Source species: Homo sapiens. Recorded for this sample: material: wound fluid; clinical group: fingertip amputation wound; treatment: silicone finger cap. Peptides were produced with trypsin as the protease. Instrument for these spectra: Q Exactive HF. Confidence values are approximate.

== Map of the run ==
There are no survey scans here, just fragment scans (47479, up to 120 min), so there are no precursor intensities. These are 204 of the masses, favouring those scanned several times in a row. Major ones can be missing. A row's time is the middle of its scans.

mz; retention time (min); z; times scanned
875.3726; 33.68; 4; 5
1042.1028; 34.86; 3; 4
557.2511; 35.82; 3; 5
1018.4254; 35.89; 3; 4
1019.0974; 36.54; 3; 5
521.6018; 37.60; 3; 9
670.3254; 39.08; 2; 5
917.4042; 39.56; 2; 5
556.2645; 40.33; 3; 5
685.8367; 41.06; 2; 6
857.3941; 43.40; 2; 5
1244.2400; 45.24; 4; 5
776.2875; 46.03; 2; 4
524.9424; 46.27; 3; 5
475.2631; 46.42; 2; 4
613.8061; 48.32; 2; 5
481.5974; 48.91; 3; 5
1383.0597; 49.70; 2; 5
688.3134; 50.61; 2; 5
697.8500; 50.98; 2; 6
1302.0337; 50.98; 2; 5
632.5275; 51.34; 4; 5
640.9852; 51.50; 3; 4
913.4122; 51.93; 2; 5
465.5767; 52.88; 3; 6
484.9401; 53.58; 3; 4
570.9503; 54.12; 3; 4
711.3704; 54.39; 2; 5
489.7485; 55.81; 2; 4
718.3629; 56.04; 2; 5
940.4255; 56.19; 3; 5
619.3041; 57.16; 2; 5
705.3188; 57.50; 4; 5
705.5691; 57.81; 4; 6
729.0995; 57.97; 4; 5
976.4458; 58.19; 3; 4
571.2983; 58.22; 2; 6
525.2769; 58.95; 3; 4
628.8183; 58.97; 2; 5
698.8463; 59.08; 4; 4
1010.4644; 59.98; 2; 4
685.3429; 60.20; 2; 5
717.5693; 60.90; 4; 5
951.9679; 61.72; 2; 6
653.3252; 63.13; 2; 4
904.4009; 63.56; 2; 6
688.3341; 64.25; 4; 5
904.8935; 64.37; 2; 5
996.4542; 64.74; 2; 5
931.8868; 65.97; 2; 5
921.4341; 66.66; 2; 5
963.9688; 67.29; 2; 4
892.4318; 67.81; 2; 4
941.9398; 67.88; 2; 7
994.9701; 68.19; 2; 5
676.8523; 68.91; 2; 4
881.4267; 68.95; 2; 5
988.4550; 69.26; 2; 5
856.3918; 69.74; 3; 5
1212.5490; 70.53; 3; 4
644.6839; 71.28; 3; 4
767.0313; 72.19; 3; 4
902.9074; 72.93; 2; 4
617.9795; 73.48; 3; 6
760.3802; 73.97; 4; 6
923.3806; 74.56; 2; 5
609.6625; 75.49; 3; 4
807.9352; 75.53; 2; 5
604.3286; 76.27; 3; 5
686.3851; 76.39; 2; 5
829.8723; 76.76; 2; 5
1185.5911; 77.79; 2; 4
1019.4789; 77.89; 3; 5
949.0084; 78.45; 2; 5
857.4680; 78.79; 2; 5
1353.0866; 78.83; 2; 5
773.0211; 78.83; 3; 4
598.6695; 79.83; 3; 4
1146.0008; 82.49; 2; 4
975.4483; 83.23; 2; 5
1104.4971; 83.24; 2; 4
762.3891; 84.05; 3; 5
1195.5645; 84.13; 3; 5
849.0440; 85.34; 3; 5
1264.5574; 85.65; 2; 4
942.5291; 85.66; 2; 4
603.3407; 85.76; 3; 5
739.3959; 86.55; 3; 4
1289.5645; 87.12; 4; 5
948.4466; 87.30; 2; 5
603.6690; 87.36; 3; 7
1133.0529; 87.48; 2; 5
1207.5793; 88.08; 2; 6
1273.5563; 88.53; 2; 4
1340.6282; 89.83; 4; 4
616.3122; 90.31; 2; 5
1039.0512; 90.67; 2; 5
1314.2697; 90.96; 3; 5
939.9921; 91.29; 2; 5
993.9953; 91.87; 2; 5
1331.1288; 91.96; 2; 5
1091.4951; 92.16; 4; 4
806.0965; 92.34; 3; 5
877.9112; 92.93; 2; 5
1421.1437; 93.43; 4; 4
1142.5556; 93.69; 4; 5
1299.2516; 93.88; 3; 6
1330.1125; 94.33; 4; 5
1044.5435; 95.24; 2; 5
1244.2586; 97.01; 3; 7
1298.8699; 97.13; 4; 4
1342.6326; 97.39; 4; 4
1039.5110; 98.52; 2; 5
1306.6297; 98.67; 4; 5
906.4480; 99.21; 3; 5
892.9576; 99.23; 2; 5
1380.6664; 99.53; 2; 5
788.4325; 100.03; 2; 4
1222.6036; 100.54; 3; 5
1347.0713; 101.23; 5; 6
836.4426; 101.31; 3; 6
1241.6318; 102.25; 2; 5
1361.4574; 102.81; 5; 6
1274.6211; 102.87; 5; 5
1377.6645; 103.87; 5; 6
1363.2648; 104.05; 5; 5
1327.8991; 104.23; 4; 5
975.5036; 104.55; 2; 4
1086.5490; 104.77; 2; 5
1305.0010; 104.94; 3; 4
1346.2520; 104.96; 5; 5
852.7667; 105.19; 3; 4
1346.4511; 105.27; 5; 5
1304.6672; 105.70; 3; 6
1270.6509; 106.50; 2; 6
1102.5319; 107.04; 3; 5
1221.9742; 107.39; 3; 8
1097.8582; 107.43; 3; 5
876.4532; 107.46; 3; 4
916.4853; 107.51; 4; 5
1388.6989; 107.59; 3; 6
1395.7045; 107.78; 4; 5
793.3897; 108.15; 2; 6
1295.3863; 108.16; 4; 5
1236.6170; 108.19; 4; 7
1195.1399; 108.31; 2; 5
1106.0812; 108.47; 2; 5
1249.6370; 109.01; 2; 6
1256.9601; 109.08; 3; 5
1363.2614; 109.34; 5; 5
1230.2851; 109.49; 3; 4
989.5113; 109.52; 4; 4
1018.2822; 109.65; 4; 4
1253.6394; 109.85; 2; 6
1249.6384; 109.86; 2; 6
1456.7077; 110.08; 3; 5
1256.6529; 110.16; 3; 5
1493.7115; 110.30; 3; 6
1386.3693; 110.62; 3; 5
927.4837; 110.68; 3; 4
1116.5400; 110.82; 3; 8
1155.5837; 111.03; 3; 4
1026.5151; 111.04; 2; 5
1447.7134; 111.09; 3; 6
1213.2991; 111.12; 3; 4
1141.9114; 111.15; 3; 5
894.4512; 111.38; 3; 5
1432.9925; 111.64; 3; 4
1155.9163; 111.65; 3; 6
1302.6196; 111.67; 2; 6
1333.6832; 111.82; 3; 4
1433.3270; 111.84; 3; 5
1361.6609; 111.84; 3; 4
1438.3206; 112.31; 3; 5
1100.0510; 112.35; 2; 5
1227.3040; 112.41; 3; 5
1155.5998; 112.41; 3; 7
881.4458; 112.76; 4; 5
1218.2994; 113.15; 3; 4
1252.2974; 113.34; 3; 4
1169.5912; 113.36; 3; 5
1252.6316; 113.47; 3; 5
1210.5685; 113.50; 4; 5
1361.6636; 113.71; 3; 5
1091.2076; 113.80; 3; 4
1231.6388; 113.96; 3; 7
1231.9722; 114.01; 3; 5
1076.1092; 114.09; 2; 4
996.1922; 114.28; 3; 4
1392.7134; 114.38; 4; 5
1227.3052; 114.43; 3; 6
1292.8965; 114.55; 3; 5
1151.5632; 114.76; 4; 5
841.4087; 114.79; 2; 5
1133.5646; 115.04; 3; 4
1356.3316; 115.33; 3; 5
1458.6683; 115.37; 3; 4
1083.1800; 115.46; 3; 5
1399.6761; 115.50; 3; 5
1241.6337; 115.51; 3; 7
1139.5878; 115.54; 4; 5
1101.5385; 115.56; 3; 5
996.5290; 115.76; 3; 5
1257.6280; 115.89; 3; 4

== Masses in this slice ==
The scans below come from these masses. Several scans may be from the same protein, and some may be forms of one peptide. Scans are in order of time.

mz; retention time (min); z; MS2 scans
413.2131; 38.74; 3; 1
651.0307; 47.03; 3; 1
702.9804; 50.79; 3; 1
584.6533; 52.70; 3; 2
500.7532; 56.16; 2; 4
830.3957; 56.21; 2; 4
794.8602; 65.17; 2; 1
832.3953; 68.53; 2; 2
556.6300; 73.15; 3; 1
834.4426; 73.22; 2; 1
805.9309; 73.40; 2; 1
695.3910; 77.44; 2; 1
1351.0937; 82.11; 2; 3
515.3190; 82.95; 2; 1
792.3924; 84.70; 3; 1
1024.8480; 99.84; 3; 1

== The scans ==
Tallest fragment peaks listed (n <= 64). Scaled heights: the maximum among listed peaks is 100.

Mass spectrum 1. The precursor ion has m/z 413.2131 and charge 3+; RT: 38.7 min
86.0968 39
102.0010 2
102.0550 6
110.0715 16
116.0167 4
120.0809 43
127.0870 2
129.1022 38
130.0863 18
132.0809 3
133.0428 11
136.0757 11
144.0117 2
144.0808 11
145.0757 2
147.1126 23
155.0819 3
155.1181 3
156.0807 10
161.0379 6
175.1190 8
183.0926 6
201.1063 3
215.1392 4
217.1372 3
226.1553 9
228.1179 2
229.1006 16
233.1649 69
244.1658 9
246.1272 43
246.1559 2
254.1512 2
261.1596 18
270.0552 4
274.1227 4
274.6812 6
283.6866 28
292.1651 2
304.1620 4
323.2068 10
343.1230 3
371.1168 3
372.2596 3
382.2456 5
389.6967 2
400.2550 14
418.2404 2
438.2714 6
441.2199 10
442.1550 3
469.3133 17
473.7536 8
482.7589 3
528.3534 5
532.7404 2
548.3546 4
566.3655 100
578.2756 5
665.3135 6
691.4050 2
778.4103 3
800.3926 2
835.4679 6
Rank 1: C[+57.0215]IEGSYKGPVK [98%]
Protein: Attractin (ATRN, O75882)
Peak labels: 147.11 [y1], 400.26 [y4], 528.35 [y5], 691.41 [y6], 835.47 [y8], 418.24 [y8(2+)], 482.76 [y9(2+)], 274.12 [b2], 129.10 [y1-H2O], 130.09 [y1-NH3], 382.25 [y4-H2O], 473.75 [y9-H2O(2+)], 133.04 [a1], 246.13 [a2], 254.15 [internal GPV], 86.10 [immonium L/I], 102.06 [immonium E], 136.08 [immonium Y]

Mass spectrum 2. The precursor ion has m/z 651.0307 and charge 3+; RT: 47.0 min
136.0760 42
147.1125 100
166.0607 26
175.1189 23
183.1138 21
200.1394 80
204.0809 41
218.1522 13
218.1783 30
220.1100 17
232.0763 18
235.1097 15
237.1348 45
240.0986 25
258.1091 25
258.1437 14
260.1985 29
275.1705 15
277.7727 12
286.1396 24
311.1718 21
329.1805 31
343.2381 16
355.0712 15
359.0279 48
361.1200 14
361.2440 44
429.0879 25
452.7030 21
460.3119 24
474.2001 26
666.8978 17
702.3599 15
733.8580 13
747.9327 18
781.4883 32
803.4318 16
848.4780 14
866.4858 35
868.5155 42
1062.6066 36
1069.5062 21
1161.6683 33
Rank 1: AKEQYAVVGHSAHIVTLK [99%]
Protein: Attractin (ATRN, O75882)
Peak labels: 147.11 [y1], 260.20 [y2], 361.24 [y3], 460.31 [y4], 781.49 [y7], 868.52 [y8], 1062.61 [y10], 1161.67 [y11], 747.93 [y14(2+)], 200.14 [b2], 329.18 [b3], 343.24 [y3-H2O], 803.43 [y15-NH3(2+)], 183.11 [b2-NH3], 311.17 [b3-H2O], 240.10 [internal EQ-H2O], 258.11 [internal EQ], 258.14 [internal KE], 136.08 [immonium Y]

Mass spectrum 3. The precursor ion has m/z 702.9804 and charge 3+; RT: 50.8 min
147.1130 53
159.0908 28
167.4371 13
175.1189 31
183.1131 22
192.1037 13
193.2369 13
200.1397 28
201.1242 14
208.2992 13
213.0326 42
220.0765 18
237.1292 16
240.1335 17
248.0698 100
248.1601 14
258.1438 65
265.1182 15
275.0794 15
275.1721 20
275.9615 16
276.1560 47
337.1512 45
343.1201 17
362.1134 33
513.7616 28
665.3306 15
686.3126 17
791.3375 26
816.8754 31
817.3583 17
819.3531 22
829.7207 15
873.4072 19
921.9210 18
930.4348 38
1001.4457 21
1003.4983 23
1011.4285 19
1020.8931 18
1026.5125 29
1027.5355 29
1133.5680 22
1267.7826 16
Rank 1: SC[+57.0215]NLDEQQELVERDDEK [90%]
Protein: Receptor-type tyrosine-protein phosphatase C (PTPRC, P08575)
Peak labels: 147.11 [y1], 276.16 [y2], 1003.50 [y8], 816.88 [y13(2+)], 873.41 [y14(2+)], 930.43 [y15(2+)], 248.07 [b2], 362.11 [b3], 258.14 [y2-H2O], 921.92 [y15-NH3(2+)], 1001.45 [y16-H2O(2+)], 220.08 [a2], 275.08 [internal C[+57.0215]N]

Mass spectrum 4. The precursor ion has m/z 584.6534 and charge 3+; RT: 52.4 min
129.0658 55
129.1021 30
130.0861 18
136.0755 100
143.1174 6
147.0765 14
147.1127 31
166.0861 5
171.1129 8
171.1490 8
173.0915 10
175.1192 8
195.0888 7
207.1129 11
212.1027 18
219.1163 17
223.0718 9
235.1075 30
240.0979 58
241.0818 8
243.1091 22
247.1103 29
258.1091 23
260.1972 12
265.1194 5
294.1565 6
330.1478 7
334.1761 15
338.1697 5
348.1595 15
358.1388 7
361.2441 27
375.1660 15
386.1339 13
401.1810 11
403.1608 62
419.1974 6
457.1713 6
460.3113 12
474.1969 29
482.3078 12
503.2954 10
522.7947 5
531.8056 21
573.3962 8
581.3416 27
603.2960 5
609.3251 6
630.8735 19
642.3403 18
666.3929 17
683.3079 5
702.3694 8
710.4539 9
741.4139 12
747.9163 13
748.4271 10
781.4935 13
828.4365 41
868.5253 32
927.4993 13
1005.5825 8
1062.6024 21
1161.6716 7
Relative to scan 2, this peptide measures about 199.13 Da lighter. Recurring here: scan 2's y1, y2, y3, y4, y7, y8, y10 and y11.
Rank 1: EQYAVVGHSAHIVTLK [99%]
Protein: Attractin (ATRN, O75882)
Peak labels: 147.11 [y1], 260.20 [y2], 361.24 [y3], 460.31 [y4], 573.40 [y5], 710.45 [y6], 781.49 [y7], 868.53 [y8], 1005.58 [y9], 503.30 [y9(2+)], 1062.60 [y10], 531.81 [y10(2+)], 1161.67 [y11], 581.34 [y11(2+)], 630.87 [y12(2+)], 666.39 [y13(2+)], 258.11 [b2], 129.10 [y1-H2O], 130.09 [y1-NH3], 522.79 [y10-H2O(2+)], 240.10 [b2-H2O], 241.08 [b2-NH3], 403.16 [b3-H2O], 474.20 [b4-H2O], 143.12 [internal AV-CO], 171.11 [internal AV], 195.09 [internal GH], 207.11 [internal YA-CO], 235.11 [internal YA], 294.16 [internal VGH], 334.18 [internal YAV], 136.08 [immonium Y]
Probable co-eluting peptide: GGQVSVC[+57.0215]PLPR [z=2] - 175.12 [y1], 243.11 [b3], 482.31 [y4], 642.34 [y5], 828.44 [y7]

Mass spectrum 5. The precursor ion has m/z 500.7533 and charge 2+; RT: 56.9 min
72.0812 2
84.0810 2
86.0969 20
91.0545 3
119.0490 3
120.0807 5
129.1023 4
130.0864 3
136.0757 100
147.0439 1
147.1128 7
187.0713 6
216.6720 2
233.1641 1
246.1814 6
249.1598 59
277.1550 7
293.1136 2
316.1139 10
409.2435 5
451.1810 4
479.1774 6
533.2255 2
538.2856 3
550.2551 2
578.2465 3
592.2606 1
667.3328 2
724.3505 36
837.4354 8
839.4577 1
Rank 1: YLGEEYVK [99%]
Protein: Serotransferrin (TF, P02787)
Peak labels: 147.11 [y1], 246.18 [y2], 409.24 [y3], 538.29 [y4], 667.33 [y5], 724.35 [y6], 837.44 [y7], 277.16 [b2], 592.26 [b5], 129.10 [y1-H2O], 130.09 [y1-NH3], 249.16 [a2], 187.07 [internal GE], 293.11 [internal EY], 316.11 [internal GEE], 479.18 [internal GEEY], 72.08 [immonium V], 84.08 [immonium K-NH3], 86.10 [immonium L/I], 136.08 [immonium Y]

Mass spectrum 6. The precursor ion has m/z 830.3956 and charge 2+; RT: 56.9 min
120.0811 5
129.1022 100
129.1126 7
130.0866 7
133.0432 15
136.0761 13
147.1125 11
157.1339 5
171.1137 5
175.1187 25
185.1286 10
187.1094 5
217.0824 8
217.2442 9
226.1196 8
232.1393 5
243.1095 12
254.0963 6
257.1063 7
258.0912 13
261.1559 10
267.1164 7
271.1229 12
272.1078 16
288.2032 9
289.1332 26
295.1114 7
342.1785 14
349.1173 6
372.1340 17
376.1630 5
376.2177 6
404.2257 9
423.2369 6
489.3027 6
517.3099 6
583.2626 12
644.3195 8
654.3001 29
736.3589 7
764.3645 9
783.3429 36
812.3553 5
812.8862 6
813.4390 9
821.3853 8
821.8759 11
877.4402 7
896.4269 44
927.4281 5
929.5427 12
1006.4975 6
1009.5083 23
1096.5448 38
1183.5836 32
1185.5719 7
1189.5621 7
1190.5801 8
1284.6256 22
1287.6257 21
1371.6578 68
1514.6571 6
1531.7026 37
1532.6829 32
Rank 1: KC[+57.0215]STSSLLEAC[+57.0215]TFR [99%]
Protein: Serotransferrin (TF, P02787)
Peak labels: 175.12 [y1], 423.24 [y3], 583.26 [y4], 654.30 [y5], 783.34 [y6], 896.43 [y7], 1009.51 [y8], 1096.54 [y9], 1183.58 [y10], 1284.63 [y11], 1371.66 [y12], 1531.70 [y13], 289.13 [b2], 376.16 [b3], 764.36 [b7], 877.44 [b8], 1006.50 [b9], 1514.66 [y13-NH3], 271.12 [b2-H2O], 272.11 [b2-NH3], 821.39 [parent-H2O(2+)], 821.88 [parent-NH3(2+)], 349.12 [internal C[+57.0215]ST], 120.08 [immonium F], 129.11 [immonium R], 133.04 [immonium C(cam)]

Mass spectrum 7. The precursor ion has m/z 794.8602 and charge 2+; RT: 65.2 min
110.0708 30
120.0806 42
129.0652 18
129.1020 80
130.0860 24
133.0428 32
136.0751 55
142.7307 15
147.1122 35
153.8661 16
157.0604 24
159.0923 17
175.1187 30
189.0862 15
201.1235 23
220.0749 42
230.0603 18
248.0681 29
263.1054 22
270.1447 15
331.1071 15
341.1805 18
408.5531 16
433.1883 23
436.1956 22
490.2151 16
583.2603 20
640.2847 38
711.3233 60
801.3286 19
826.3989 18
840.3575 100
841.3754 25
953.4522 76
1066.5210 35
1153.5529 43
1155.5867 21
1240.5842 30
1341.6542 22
Rank 1: unknown

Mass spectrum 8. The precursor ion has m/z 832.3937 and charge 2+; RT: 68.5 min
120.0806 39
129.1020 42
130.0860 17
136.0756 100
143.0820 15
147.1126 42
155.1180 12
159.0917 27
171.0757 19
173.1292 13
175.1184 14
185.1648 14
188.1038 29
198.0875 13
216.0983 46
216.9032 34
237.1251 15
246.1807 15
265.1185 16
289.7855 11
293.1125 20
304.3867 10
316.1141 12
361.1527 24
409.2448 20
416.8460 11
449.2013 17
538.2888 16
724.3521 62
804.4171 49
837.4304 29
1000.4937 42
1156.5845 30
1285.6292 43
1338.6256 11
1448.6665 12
Relative to scan 5, the neutral mass is about 663.28 Da heavier. Recurring here: scan 5's y1, y2, y3, y4, y6 and y7.
Rank 1: NTYEK[+27.9949]YLGEEYVK [90%]
Protein: Serotransferrin (TF, P02787)
Peak labels: 147.11 [y1], 246.18 [y2], 409.24 [y3], 538.29 [y4], 724.35 [y6], 837.43 [y7], 1000.49 [y8], 1156.58 [y9], 1285.63 [y10], 1448.67 [y11], 216.10 [b2], 129.10 [y1-H2O], 130.09 [y1-NH3], 198.09 [b2-H2O], 361.15 [b3-H2O], 188.10 [a2], 237.13 [internal TY-CO], 265.12 [internal TY], 293.11 [internal YE], 316.11 [internal GEE], 449.20 [internal YEK[+27.9949]], 136.08 [immonium Y]

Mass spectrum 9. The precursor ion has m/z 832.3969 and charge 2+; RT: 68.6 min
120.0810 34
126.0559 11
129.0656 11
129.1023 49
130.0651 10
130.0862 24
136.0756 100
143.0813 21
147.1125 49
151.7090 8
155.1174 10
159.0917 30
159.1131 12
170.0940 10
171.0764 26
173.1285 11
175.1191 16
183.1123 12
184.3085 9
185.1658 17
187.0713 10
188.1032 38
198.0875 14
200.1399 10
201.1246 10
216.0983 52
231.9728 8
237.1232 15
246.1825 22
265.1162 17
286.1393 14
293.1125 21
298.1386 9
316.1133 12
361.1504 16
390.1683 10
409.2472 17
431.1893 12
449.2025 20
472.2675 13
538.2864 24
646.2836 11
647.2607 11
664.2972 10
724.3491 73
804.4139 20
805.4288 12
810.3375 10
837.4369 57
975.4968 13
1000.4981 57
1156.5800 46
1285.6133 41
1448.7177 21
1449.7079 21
The same precursor as scan 8 and at about the same time. Recurring here: that scan's y2, y3, y4, y6, y7, y8, y9 and y10.
Rank 1: NTYEK[+27.9949]YLGEEYVK [90%]
Protein: Serotransferrin (TF, P02787)
Peak labels: 147.11 [y1], 246.18 [y2], 409.25 [y3], 538.29 [y4], 724.35 [y6], 837.44 [y7], 1000.50 [y8], 1156.58 [y9], 1285.61 [y10], 1448.72 [y11], 216.10 [b2], 664.30 [b5], 129.10 [y1-H2O], 130.09 [y1-NH3], 198.09 [b2-H2O], 361.15 [b3-H2O], 646.28 [b5-H2O], 647.26 [b5-NH3], 810.34 [b6-NH3], 188.10 [a2], 187.07 [internal GE], 237.12 [internal TY-CO], 265.12 [internal TY], 286.14 [internal EK[+27.9949]], 293.11 [internal YE], 316.11 [internal GEE], 431.19 [internal YEK[+27.9949]-H2O], 449.20 [internal YEK[+27.9949]], 136.08 [immonium Y]

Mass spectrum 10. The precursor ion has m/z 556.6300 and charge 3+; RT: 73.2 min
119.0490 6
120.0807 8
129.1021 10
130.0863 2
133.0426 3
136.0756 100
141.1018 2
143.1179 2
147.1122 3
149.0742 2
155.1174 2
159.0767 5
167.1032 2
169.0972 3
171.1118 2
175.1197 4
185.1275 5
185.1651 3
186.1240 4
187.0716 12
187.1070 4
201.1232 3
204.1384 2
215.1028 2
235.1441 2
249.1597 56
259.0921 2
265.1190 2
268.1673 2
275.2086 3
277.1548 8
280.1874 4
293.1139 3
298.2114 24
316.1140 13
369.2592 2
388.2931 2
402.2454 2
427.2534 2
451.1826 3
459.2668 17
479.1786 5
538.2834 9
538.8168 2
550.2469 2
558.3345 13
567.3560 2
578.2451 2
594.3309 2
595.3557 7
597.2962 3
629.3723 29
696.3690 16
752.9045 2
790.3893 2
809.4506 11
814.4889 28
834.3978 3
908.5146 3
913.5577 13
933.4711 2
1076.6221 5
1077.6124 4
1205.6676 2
Relative to scan 5, the neutral mass is about 667.38 Da heavier. The peaks in common include that scan's b2. Moved by the same mass: that scan's y1 to 814.49 (y7 here), y2 to 913.56 (y8 here), y3 to 1076.62 (y9 here), y4 to 1205.67 (y10 here).
Rank 1: YLGEEYVK[+57.0215]AVGNLR [90%]
Protein: Serotransferrin (TF, P02787)
Peak labels: 175.12 [y1], 402.25 [y3], 459.27 [y4], 558.33 [y5], 629.37 [y6], 814.49 [y7], 913.56 [y8], 1076.62 [y9], 538.82 [y9(2+)], 1205.67 [y10], 696.37 [y12(2+)], 752.90 [y13(2+)], 277.15 [b2], 594.33 [y10-H2O(2+)], 249.16 [a2], 143.12 [internal LG-CO], 159.08 [internal GE-CO], 171.11 [internal LG], 187.07 [internal GE], 259.09 [internal EE], 265.12 [internal EY-CO], 293.11 [internal EY], 316.11 [internal GEE], 479.18 [internal GEEY], 136.08 [immonium Y]

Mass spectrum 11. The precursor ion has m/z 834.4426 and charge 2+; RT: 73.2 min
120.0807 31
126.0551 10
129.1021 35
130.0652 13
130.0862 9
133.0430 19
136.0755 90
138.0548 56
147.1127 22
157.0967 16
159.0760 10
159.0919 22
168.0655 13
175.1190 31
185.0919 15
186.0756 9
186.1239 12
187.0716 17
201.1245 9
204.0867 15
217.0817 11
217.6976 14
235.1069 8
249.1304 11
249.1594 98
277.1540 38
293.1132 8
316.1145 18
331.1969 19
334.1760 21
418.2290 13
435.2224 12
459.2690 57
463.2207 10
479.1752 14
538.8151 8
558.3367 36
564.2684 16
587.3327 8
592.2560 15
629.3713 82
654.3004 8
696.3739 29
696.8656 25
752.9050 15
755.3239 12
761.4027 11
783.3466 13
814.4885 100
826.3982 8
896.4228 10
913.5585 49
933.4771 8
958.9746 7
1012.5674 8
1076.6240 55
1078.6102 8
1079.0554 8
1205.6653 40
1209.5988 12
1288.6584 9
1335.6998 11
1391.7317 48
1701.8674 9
The same neutral mass as scan 10, in a different charge state and at about the same time. Shared peaks include that scan's y6, y7, y8, y9, y9(2+), y10, y12(2+) and y13(2+).
Rank 1: YLGEEYVK[+57.0215]AVGNLR [90%]
Protein: Serotransferrin (TF, P02787)
Peak labels: 175.12 [y1], 459.27 [y4], 558.34 [y5], 629.37 [y6], 814.49 [y7], 913.56 [y8], 1076.62 [y9], 538.82 [y9(2+)], 1205.67 [y10], 1391.73 [y12], 696.37 [y12(2+)], 752.91 [y13(2+)], 277.15 [b2], 334.18 [b3], 463.22 [b4], 592.26 [b5], 755.32 [b6], 1209.60 [b10], 249.16 [a2], 435.22 [a4], 564.27 [a5], 129.10 [internal VG-CO], 157.10 [internal VG], 159.08 [internal GE-CO], 187.07 [internal GE], 293.11 [internal EY], 316.11 [internal GEE], 479.18 [internal GEEY], 136.08 [immonium Y]

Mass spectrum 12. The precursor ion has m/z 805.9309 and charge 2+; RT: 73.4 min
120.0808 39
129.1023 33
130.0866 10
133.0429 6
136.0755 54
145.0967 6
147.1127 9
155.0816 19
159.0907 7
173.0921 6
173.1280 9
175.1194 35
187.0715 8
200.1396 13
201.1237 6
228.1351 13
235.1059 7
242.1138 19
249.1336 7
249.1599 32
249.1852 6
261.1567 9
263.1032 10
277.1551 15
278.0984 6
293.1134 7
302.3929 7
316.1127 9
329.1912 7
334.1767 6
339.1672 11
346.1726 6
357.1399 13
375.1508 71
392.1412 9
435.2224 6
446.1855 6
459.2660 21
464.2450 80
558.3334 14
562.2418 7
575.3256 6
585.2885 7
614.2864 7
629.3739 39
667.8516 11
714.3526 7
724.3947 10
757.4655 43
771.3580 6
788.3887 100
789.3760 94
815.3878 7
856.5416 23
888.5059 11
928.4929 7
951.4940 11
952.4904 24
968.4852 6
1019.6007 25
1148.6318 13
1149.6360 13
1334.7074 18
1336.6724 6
Compared with scan 10, the neutral mass is about 57.02 Da lighter. The peaks in common include scan 10's b2, y1, y4, y5 and y6. Moved by the same mass, divided by the ion's charge: scan 10's y7 to 757.47, y8 to 856.54, y9 to 1019.60, y10 to 1148.63, y12(2+) to 667.85.
Rank 1: YLGEEYVKAVGNLR [99%]
Protein: Serotransferrin (TF, P02787)
Peak labels: 175.12 [y1], 459.27 [y4], 558.33 [y5], 629.37 [y6], 757.47 [y7], 856.54 [y8], 1019.60 [y9], 1148.63 [y10], 1334.71 [y12], 667.85 [y12(2+)], 724.39 [y13(2+)], 277.16 [b2], 334.18 [b3], 249.16 [a2], 228.14 [internal AVG], 316.11 [internal GEE], 136.08 [immonium Y], 1149.64 [y10+i]

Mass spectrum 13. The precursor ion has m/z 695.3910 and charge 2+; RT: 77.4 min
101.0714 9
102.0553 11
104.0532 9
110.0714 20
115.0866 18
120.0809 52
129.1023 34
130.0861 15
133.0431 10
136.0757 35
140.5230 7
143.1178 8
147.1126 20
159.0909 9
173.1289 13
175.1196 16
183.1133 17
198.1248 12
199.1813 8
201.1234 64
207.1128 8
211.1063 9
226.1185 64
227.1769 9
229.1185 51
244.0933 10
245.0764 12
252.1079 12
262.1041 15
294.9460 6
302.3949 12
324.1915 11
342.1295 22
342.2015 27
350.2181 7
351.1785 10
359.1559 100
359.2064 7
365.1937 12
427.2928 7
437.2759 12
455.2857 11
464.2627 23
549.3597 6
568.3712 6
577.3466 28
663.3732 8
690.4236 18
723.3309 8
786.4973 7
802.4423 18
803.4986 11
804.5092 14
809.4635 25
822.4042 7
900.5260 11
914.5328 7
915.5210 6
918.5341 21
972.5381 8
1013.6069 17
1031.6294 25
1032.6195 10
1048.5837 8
Rank 1: EVLLLVHNLPQD [99%]
Protein: Cell adhesion molecule CEACAM8 (CEACAM8, P31997)
Peak labels: 262.10 [y2], 359.16 [y3], 723.33 [y6], 822.40 [y7], 1048.58 [y9], 229.12 [b2], 342.20 [b3], 455.29 [b4], 568.37 [b5], 804.51 [b7], 918.53 [b8], 1031.63 [b9], 244.09 [y2-H2O], 245.08 [y2-NH3], 342.13 [y3-NH3], 211.11 [b2-H2O], 324.19 [b3-H2O], 437.28 [b4-H2O], 786.50 [b7-H2O], 900.53 [b8-H2O], 1013.61 [b9-H2O], 102.06 [a1], 201.12 [a2], 427.29 [a4], 198.12 [internal PQ-CO], 199.18 [internal LL-CO], 226.12 [internal PQ], 227.18 [internal LL], 252.11 [internal HN], 350.22 [internal LVH], 351.18 [internal VHN], 365.19 [internal HNL], 464.26 [internal LVHN], 101.07 [immonium Q], 110.07 [immonium H]

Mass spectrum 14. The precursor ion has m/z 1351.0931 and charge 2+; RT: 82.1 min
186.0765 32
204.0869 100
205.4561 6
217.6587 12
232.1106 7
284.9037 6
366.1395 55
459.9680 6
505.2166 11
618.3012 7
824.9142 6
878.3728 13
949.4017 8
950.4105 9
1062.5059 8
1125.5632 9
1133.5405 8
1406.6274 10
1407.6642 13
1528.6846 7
Rank 1: C[+57.0215]VWNTGSSQC[+57.0215]ISWALATDEQEEK selected as M+2 [60%]
Protein: Attractin (ATRN, O75882), if the peptide is right
Peak labels: 878.37 [y7], 949.40 [y8], 1062.51 [y9], 1133.54 [y10], 1406.63 [y12], 232.11 [a2], 950.41 [y8+i]

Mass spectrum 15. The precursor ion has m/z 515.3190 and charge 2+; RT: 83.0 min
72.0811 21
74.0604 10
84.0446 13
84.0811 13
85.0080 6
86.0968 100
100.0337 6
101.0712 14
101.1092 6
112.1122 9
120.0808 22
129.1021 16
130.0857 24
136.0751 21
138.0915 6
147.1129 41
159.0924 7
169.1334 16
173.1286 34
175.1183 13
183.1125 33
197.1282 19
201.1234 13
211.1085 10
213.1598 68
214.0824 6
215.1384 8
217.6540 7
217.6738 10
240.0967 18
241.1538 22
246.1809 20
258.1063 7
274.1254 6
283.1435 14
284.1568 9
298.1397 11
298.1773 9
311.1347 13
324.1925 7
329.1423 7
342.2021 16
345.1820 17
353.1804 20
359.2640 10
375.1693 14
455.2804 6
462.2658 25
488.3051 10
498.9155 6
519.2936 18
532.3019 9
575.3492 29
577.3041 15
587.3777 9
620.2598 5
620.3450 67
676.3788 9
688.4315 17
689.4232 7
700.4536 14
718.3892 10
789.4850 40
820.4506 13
Rank 1: [+26.0157]-TLTLLSVTR [75%]
Protein: Cell adhesion molecule CEACAM8 (CEACAM8, P31997) (or a close relative), if the peptide is right
Peak labels: 175.12 [y1], 462.27 [y4], 575.35 [y5], 688.43 [y6], 789.49 [y7], 241.15 [b2], 342.20 [b3], 455.28 [b4], 324.19 [b3-H2O], 213.16 [a2], 72.08 [immonium V], 74.06 [immonium T], 86.10 [immonium L/I]

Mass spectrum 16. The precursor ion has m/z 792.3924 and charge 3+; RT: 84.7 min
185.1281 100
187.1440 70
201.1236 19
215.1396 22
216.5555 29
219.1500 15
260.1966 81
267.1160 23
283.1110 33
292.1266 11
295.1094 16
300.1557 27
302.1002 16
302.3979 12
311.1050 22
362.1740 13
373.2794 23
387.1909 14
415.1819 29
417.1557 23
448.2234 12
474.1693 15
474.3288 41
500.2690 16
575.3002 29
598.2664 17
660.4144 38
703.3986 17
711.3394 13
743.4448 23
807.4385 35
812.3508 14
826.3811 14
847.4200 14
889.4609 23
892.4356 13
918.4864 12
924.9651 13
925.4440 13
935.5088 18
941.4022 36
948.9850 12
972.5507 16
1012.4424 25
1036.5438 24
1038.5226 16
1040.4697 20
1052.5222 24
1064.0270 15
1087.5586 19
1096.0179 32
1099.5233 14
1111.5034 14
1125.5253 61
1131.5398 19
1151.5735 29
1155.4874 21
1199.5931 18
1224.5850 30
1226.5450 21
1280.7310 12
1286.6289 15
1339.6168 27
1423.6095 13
Rank 1: LADDLYRYDVDTQM[+15.9949]WTILK [99%]
Protein: Attractin (ATRN, O75882)
Peak labels: 260.20 [y2], 373.28 [y3], 187.14 [y3(2+)], 474.33 [y4], 660.41 [y5], 807.44 [y6], 935.51 [y7], 1036.54 [y8], 1151.57 [y9], 1038.52 [y16(2+)], 1096.02 [y17(2+)], 1131.54 [y18(2+)], 185.13 [b2], 300.16 [b3], 415.18 [b4], 847.42 [b7], 1125.53 [b9], 1224.59 [b10], 1339.62 [b11], 743.44 [y6-CH4SO], 918.49 [y7-NH3], 972.55 [y8-CH4SO], 1064.03 [y17-CH4SO(2+)], 215.14 [internal TI], 302.10 [internal ADD]

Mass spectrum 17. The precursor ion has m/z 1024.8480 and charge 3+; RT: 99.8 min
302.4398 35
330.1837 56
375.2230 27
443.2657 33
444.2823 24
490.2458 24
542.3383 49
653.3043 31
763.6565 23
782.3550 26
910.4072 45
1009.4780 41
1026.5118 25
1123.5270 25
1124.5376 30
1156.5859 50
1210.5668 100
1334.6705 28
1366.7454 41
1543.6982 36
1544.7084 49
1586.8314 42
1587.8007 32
Rank 1: VVMLVIFGHC[+57.0215]PLYGYISNVQEYDLDK [99%]
Protein: Attractin (ATRN, O75882)
Peak labels: 375.22 [y3], 490.25 [y4], 653.30 [y5], 782.36 [y6], 910.41 [y7], 1009.48 [y8], 1123.53 [y9], 1210.57 [y10], 1543.70 [y13], 330.18 [b3], 443.27 [b4], 542.34 [b5], 1156.59 [b10], 1366.75 [b12], 1586.83 [b14], 1124.54 [y9+i], 1544.71 [y13+i]

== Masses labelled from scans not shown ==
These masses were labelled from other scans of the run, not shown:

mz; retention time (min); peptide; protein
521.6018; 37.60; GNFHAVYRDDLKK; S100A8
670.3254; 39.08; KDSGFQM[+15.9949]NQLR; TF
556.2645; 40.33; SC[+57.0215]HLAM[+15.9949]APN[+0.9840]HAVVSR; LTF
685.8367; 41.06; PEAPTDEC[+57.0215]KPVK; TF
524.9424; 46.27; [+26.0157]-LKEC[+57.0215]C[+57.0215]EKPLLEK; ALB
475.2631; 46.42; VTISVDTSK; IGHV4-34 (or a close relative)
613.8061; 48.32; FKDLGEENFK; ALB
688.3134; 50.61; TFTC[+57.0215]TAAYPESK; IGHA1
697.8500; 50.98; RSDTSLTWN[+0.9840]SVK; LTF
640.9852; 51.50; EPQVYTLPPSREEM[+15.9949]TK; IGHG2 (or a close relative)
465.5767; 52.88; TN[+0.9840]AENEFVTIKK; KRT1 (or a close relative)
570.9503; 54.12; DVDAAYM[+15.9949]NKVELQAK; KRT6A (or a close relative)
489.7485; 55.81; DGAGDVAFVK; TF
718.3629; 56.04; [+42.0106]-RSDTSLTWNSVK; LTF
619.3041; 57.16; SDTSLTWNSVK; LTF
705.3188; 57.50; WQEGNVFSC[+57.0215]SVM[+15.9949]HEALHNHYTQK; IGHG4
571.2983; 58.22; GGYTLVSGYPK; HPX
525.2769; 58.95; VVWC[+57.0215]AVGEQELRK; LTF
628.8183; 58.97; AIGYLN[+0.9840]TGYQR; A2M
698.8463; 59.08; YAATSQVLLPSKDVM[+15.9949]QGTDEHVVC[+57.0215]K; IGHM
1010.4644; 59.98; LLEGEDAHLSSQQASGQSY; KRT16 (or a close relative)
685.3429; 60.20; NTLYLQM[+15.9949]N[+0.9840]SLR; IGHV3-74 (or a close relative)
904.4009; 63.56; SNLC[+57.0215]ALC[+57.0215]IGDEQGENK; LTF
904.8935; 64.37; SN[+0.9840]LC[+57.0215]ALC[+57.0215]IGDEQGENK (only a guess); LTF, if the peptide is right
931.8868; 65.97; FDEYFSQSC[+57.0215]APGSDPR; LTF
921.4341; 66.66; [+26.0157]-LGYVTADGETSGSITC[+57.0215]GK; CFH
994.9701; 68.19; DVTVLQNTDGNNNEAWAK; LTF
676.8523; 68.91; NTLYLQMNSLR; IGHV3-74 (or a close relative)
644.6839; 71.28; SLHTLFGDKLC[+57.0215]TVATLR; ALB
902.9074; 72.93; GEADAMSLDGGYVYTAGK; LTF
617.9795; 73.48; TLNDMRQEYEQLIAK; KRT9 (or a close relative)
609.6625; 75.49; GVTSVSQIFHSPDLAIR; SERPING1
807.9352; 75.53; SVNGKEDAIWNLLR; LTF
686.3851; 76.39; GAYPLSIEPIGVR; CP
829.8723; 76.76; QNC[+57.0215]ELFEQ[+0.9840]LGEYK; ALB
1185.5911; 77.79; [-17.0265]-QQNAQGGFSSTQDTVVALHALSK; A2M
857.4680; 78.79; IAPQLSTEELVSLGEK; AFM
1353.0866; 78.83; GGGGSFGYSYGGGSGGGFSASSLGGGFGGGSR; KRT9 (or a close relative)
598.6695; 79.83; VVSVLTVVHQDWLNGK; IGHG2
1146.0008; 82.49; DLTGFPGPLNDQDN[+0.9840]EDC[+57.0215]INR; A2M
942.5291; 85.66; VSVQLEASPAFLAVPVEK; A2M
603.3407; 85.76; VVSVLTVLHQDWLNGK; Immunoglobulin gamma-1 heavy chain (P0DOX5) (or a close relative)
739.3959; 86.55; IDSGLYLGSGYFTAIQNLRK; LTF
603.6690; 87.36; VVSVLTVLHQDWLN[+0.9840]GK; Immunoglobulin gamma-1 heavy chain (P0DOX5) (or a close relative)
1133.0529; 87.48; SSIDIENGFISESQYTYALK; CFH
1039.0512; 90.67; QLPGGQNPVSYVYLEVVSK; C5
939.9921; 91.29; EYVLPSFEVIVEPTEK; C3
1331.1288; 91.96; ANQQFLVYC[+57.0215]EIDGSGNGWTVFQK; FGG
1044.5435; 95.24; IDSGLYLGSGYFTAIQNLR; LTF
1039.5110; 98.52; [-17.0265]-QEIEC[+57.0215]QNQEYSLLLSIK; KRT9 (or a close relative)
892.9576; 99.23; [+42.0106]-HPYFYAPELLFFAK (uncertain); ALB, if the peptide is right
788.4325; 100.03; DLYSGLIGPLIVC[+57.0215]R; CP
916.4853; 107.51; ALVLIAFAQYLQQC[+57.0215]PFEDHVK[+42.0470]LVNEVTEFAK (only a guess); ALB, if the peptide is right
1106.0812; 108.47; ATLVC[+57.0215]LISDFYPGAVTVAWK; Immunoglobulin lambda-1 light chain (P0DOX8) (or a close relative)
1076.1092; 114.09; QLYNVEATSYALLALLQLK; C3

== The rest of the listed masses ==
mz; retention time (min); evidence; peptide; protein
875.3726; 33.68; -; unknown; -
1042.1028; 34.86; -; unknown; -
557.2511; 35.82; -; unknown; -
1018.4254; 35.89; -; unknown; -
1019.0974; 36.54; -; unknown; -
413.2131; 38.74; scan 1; C[+57.0215]IEGSYKGPVK; ATRN
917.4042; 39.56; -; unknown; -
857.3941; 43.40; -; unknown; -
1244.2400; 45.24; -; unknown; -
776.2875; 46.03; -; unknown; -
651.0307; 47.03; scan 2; AKEQYAVVGHSAHIVTLK; ATRN
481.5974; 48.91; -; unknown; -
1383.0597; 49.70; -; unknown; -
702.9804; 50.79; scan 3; SC[+57.0215]NLDEQQELVERDDEK; PTPRC
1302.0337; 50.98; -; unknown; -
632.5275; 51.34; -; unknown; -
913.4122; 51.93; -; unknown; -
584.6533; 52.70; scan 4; EQYAVVGHSAHIVTLK; ATRN
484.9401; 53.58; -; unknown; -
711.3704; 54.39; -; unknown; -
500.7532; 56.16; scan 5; YLGEEYVK; TF
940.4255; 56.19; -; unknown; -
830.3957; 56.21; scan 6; KC[+57.0215]STSSLLEAC[+57.0215]TFR; TF
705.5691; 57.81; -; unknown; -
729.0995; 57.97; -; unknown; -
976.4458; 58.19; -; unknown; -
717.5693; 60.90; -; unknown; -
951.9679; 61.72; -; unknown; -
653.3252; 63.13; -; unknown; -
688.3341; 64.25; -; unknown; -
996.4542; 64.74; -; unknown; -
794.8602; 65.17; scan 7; unknown; -
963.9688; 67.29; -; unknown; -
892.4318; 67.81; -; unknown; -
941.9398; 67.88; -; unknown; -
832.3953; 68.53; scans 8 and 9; NTYEK[+27.9949]YLGEEYVK; TF
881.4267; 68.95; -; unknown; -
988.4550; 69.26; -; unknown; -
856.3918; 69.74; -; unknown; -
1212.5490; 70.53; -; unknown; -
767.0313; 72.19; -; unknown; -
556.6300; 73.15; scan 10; YLGEEYVK[+57.0215]AVGNLR; TF
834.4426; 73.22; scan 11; YLGEEYVK[+57.0215]AVGNLR; TF
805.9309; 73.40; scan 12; YLGEEYVKAVGNLR; TF
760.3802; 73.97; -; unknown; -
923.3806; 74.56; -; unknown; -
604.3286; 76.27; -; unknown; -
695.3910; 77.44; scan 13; EVLLLVHNLPQD; CEACAM8
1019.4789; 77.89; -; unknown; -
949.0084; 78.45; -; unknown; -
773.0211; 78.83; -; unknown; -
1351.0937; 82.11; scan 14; C[+57.0215]VWNTGSSQC[+57.0215]ISWALATDEQEEK selected as M+2 (uncertain); ATRN, if the peptide is right
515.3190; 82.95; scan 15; [+26.0157]-TLTLLSVTR (uncertain); CEACAM8 (or a close relative), if the peptide is right
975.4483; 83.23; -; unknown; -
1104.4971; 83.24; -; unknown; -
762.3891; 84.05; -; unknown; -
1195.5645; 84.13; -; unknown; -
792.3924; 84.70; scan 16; LADDLYRYDVDTQM[+15.9949]WTILK; ATRN
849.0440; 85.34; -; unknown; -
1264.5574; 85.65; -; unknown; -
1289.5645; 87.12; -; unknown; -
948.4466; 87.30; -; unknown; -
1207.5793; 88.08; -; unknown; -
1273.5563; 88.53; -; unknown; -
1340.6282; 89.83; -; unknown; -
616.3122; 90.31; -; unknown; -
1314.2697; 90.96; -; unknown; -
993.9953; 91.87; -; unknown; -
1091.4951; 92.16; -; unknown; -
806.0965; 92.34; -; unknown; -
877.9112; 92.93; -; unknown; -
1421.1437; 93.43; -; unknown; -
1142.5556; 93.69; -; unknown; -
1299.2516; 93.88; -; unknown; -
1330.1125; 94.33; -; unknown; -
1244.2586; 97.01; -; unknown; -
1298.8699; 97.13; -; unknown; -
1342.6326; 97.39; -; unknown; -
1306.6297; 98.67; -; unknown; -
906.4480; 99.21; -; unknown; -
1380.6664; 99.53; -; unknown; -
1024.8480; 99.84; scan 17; VVMLVIFGHC[+57.0215]PLYGYISNVQEYDLDK; ATRN
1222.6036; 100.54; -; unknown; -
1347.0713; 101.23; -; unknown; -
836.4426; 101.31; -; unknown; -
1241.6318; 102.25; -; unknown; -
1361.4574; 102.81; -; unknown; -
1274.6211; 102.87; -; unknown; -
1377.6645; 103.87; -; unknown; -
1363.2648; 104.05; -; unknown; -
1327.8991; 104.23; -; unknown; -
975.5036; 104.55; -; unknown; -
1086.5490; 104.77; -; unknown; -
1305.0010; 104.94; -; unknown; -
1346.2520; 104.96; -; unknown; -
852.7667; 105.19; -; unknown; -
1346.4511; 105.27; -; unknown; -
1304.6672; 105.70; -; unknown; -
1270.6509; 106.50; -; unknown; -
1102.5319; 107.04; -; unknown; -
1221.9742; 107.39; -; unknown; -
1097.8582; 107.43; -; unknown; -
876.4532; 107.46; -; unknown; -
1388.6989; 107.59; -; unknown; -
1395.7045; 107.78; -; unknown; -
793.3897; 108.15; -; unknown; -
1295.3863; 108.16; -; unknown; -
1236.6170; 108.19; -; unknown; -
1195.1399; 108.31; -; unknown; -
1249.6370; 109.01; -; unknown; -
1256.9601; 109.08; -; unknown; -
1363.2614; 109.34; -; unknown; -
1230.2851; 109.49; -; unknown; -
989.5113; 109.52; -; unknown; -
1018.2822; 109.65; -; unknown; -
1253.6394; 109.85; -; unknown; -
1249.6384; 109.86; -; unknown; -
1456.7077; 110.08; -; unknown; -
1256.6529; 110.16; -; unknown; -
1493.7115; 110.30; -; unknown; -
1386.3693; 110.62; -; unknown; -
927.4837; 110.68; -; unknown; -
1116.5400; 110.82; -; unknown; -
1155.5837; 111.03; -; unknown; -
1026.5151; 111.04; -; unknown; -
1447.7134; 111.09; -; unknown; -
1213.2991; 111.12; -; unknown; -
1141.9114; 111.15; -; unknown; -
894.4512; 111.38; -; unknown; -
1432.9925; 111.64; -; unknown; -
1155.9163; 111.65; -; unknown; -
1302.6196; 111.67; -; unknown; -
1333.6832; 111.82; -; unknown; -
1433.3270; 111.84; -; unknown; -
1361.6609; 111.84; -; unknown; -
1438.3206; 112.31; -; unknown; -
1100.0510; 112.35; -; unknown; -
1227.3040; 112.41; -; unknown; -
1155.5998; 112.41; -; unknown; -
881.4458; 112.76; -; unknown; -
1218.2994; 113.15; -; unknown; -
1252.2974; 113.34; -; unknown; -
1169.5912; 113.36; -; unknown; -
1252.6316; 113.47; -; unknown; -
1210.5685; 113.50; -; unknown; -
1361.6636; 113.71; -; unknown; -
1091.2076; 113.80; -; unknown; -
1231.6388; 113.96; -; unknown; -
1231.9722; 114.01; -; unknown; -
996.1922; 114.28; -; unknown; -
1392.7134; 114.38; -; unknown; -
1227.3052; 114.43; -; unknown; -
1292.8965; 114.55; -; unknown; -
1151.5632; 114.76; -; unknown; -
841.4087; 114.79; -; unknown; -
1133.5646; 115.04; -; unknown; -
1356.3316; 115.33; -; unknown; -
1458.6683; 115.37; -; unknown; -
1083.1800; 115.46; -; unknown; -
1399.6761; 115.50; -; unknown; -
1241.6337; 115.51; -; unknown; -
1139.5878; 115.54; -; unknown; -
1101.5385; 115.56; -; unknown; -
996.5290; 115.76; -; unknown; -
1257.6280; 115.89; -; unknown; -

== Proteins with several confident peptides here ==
- Scans 1, 2, 4, 16 and 17: 5 peptides of Attractin (ATRN, O75882). These scans cover residues 438-455, 459-484, 530-548 and 1016-1026 of its 1429 residues. Scan 14 may belong here too.
- Scans 5, 6, 8, 9, 10, 11 and 12: 4 peptides of Serotransferrin (TF, P02787). These scans cover residues 664-696 of its 698 residues.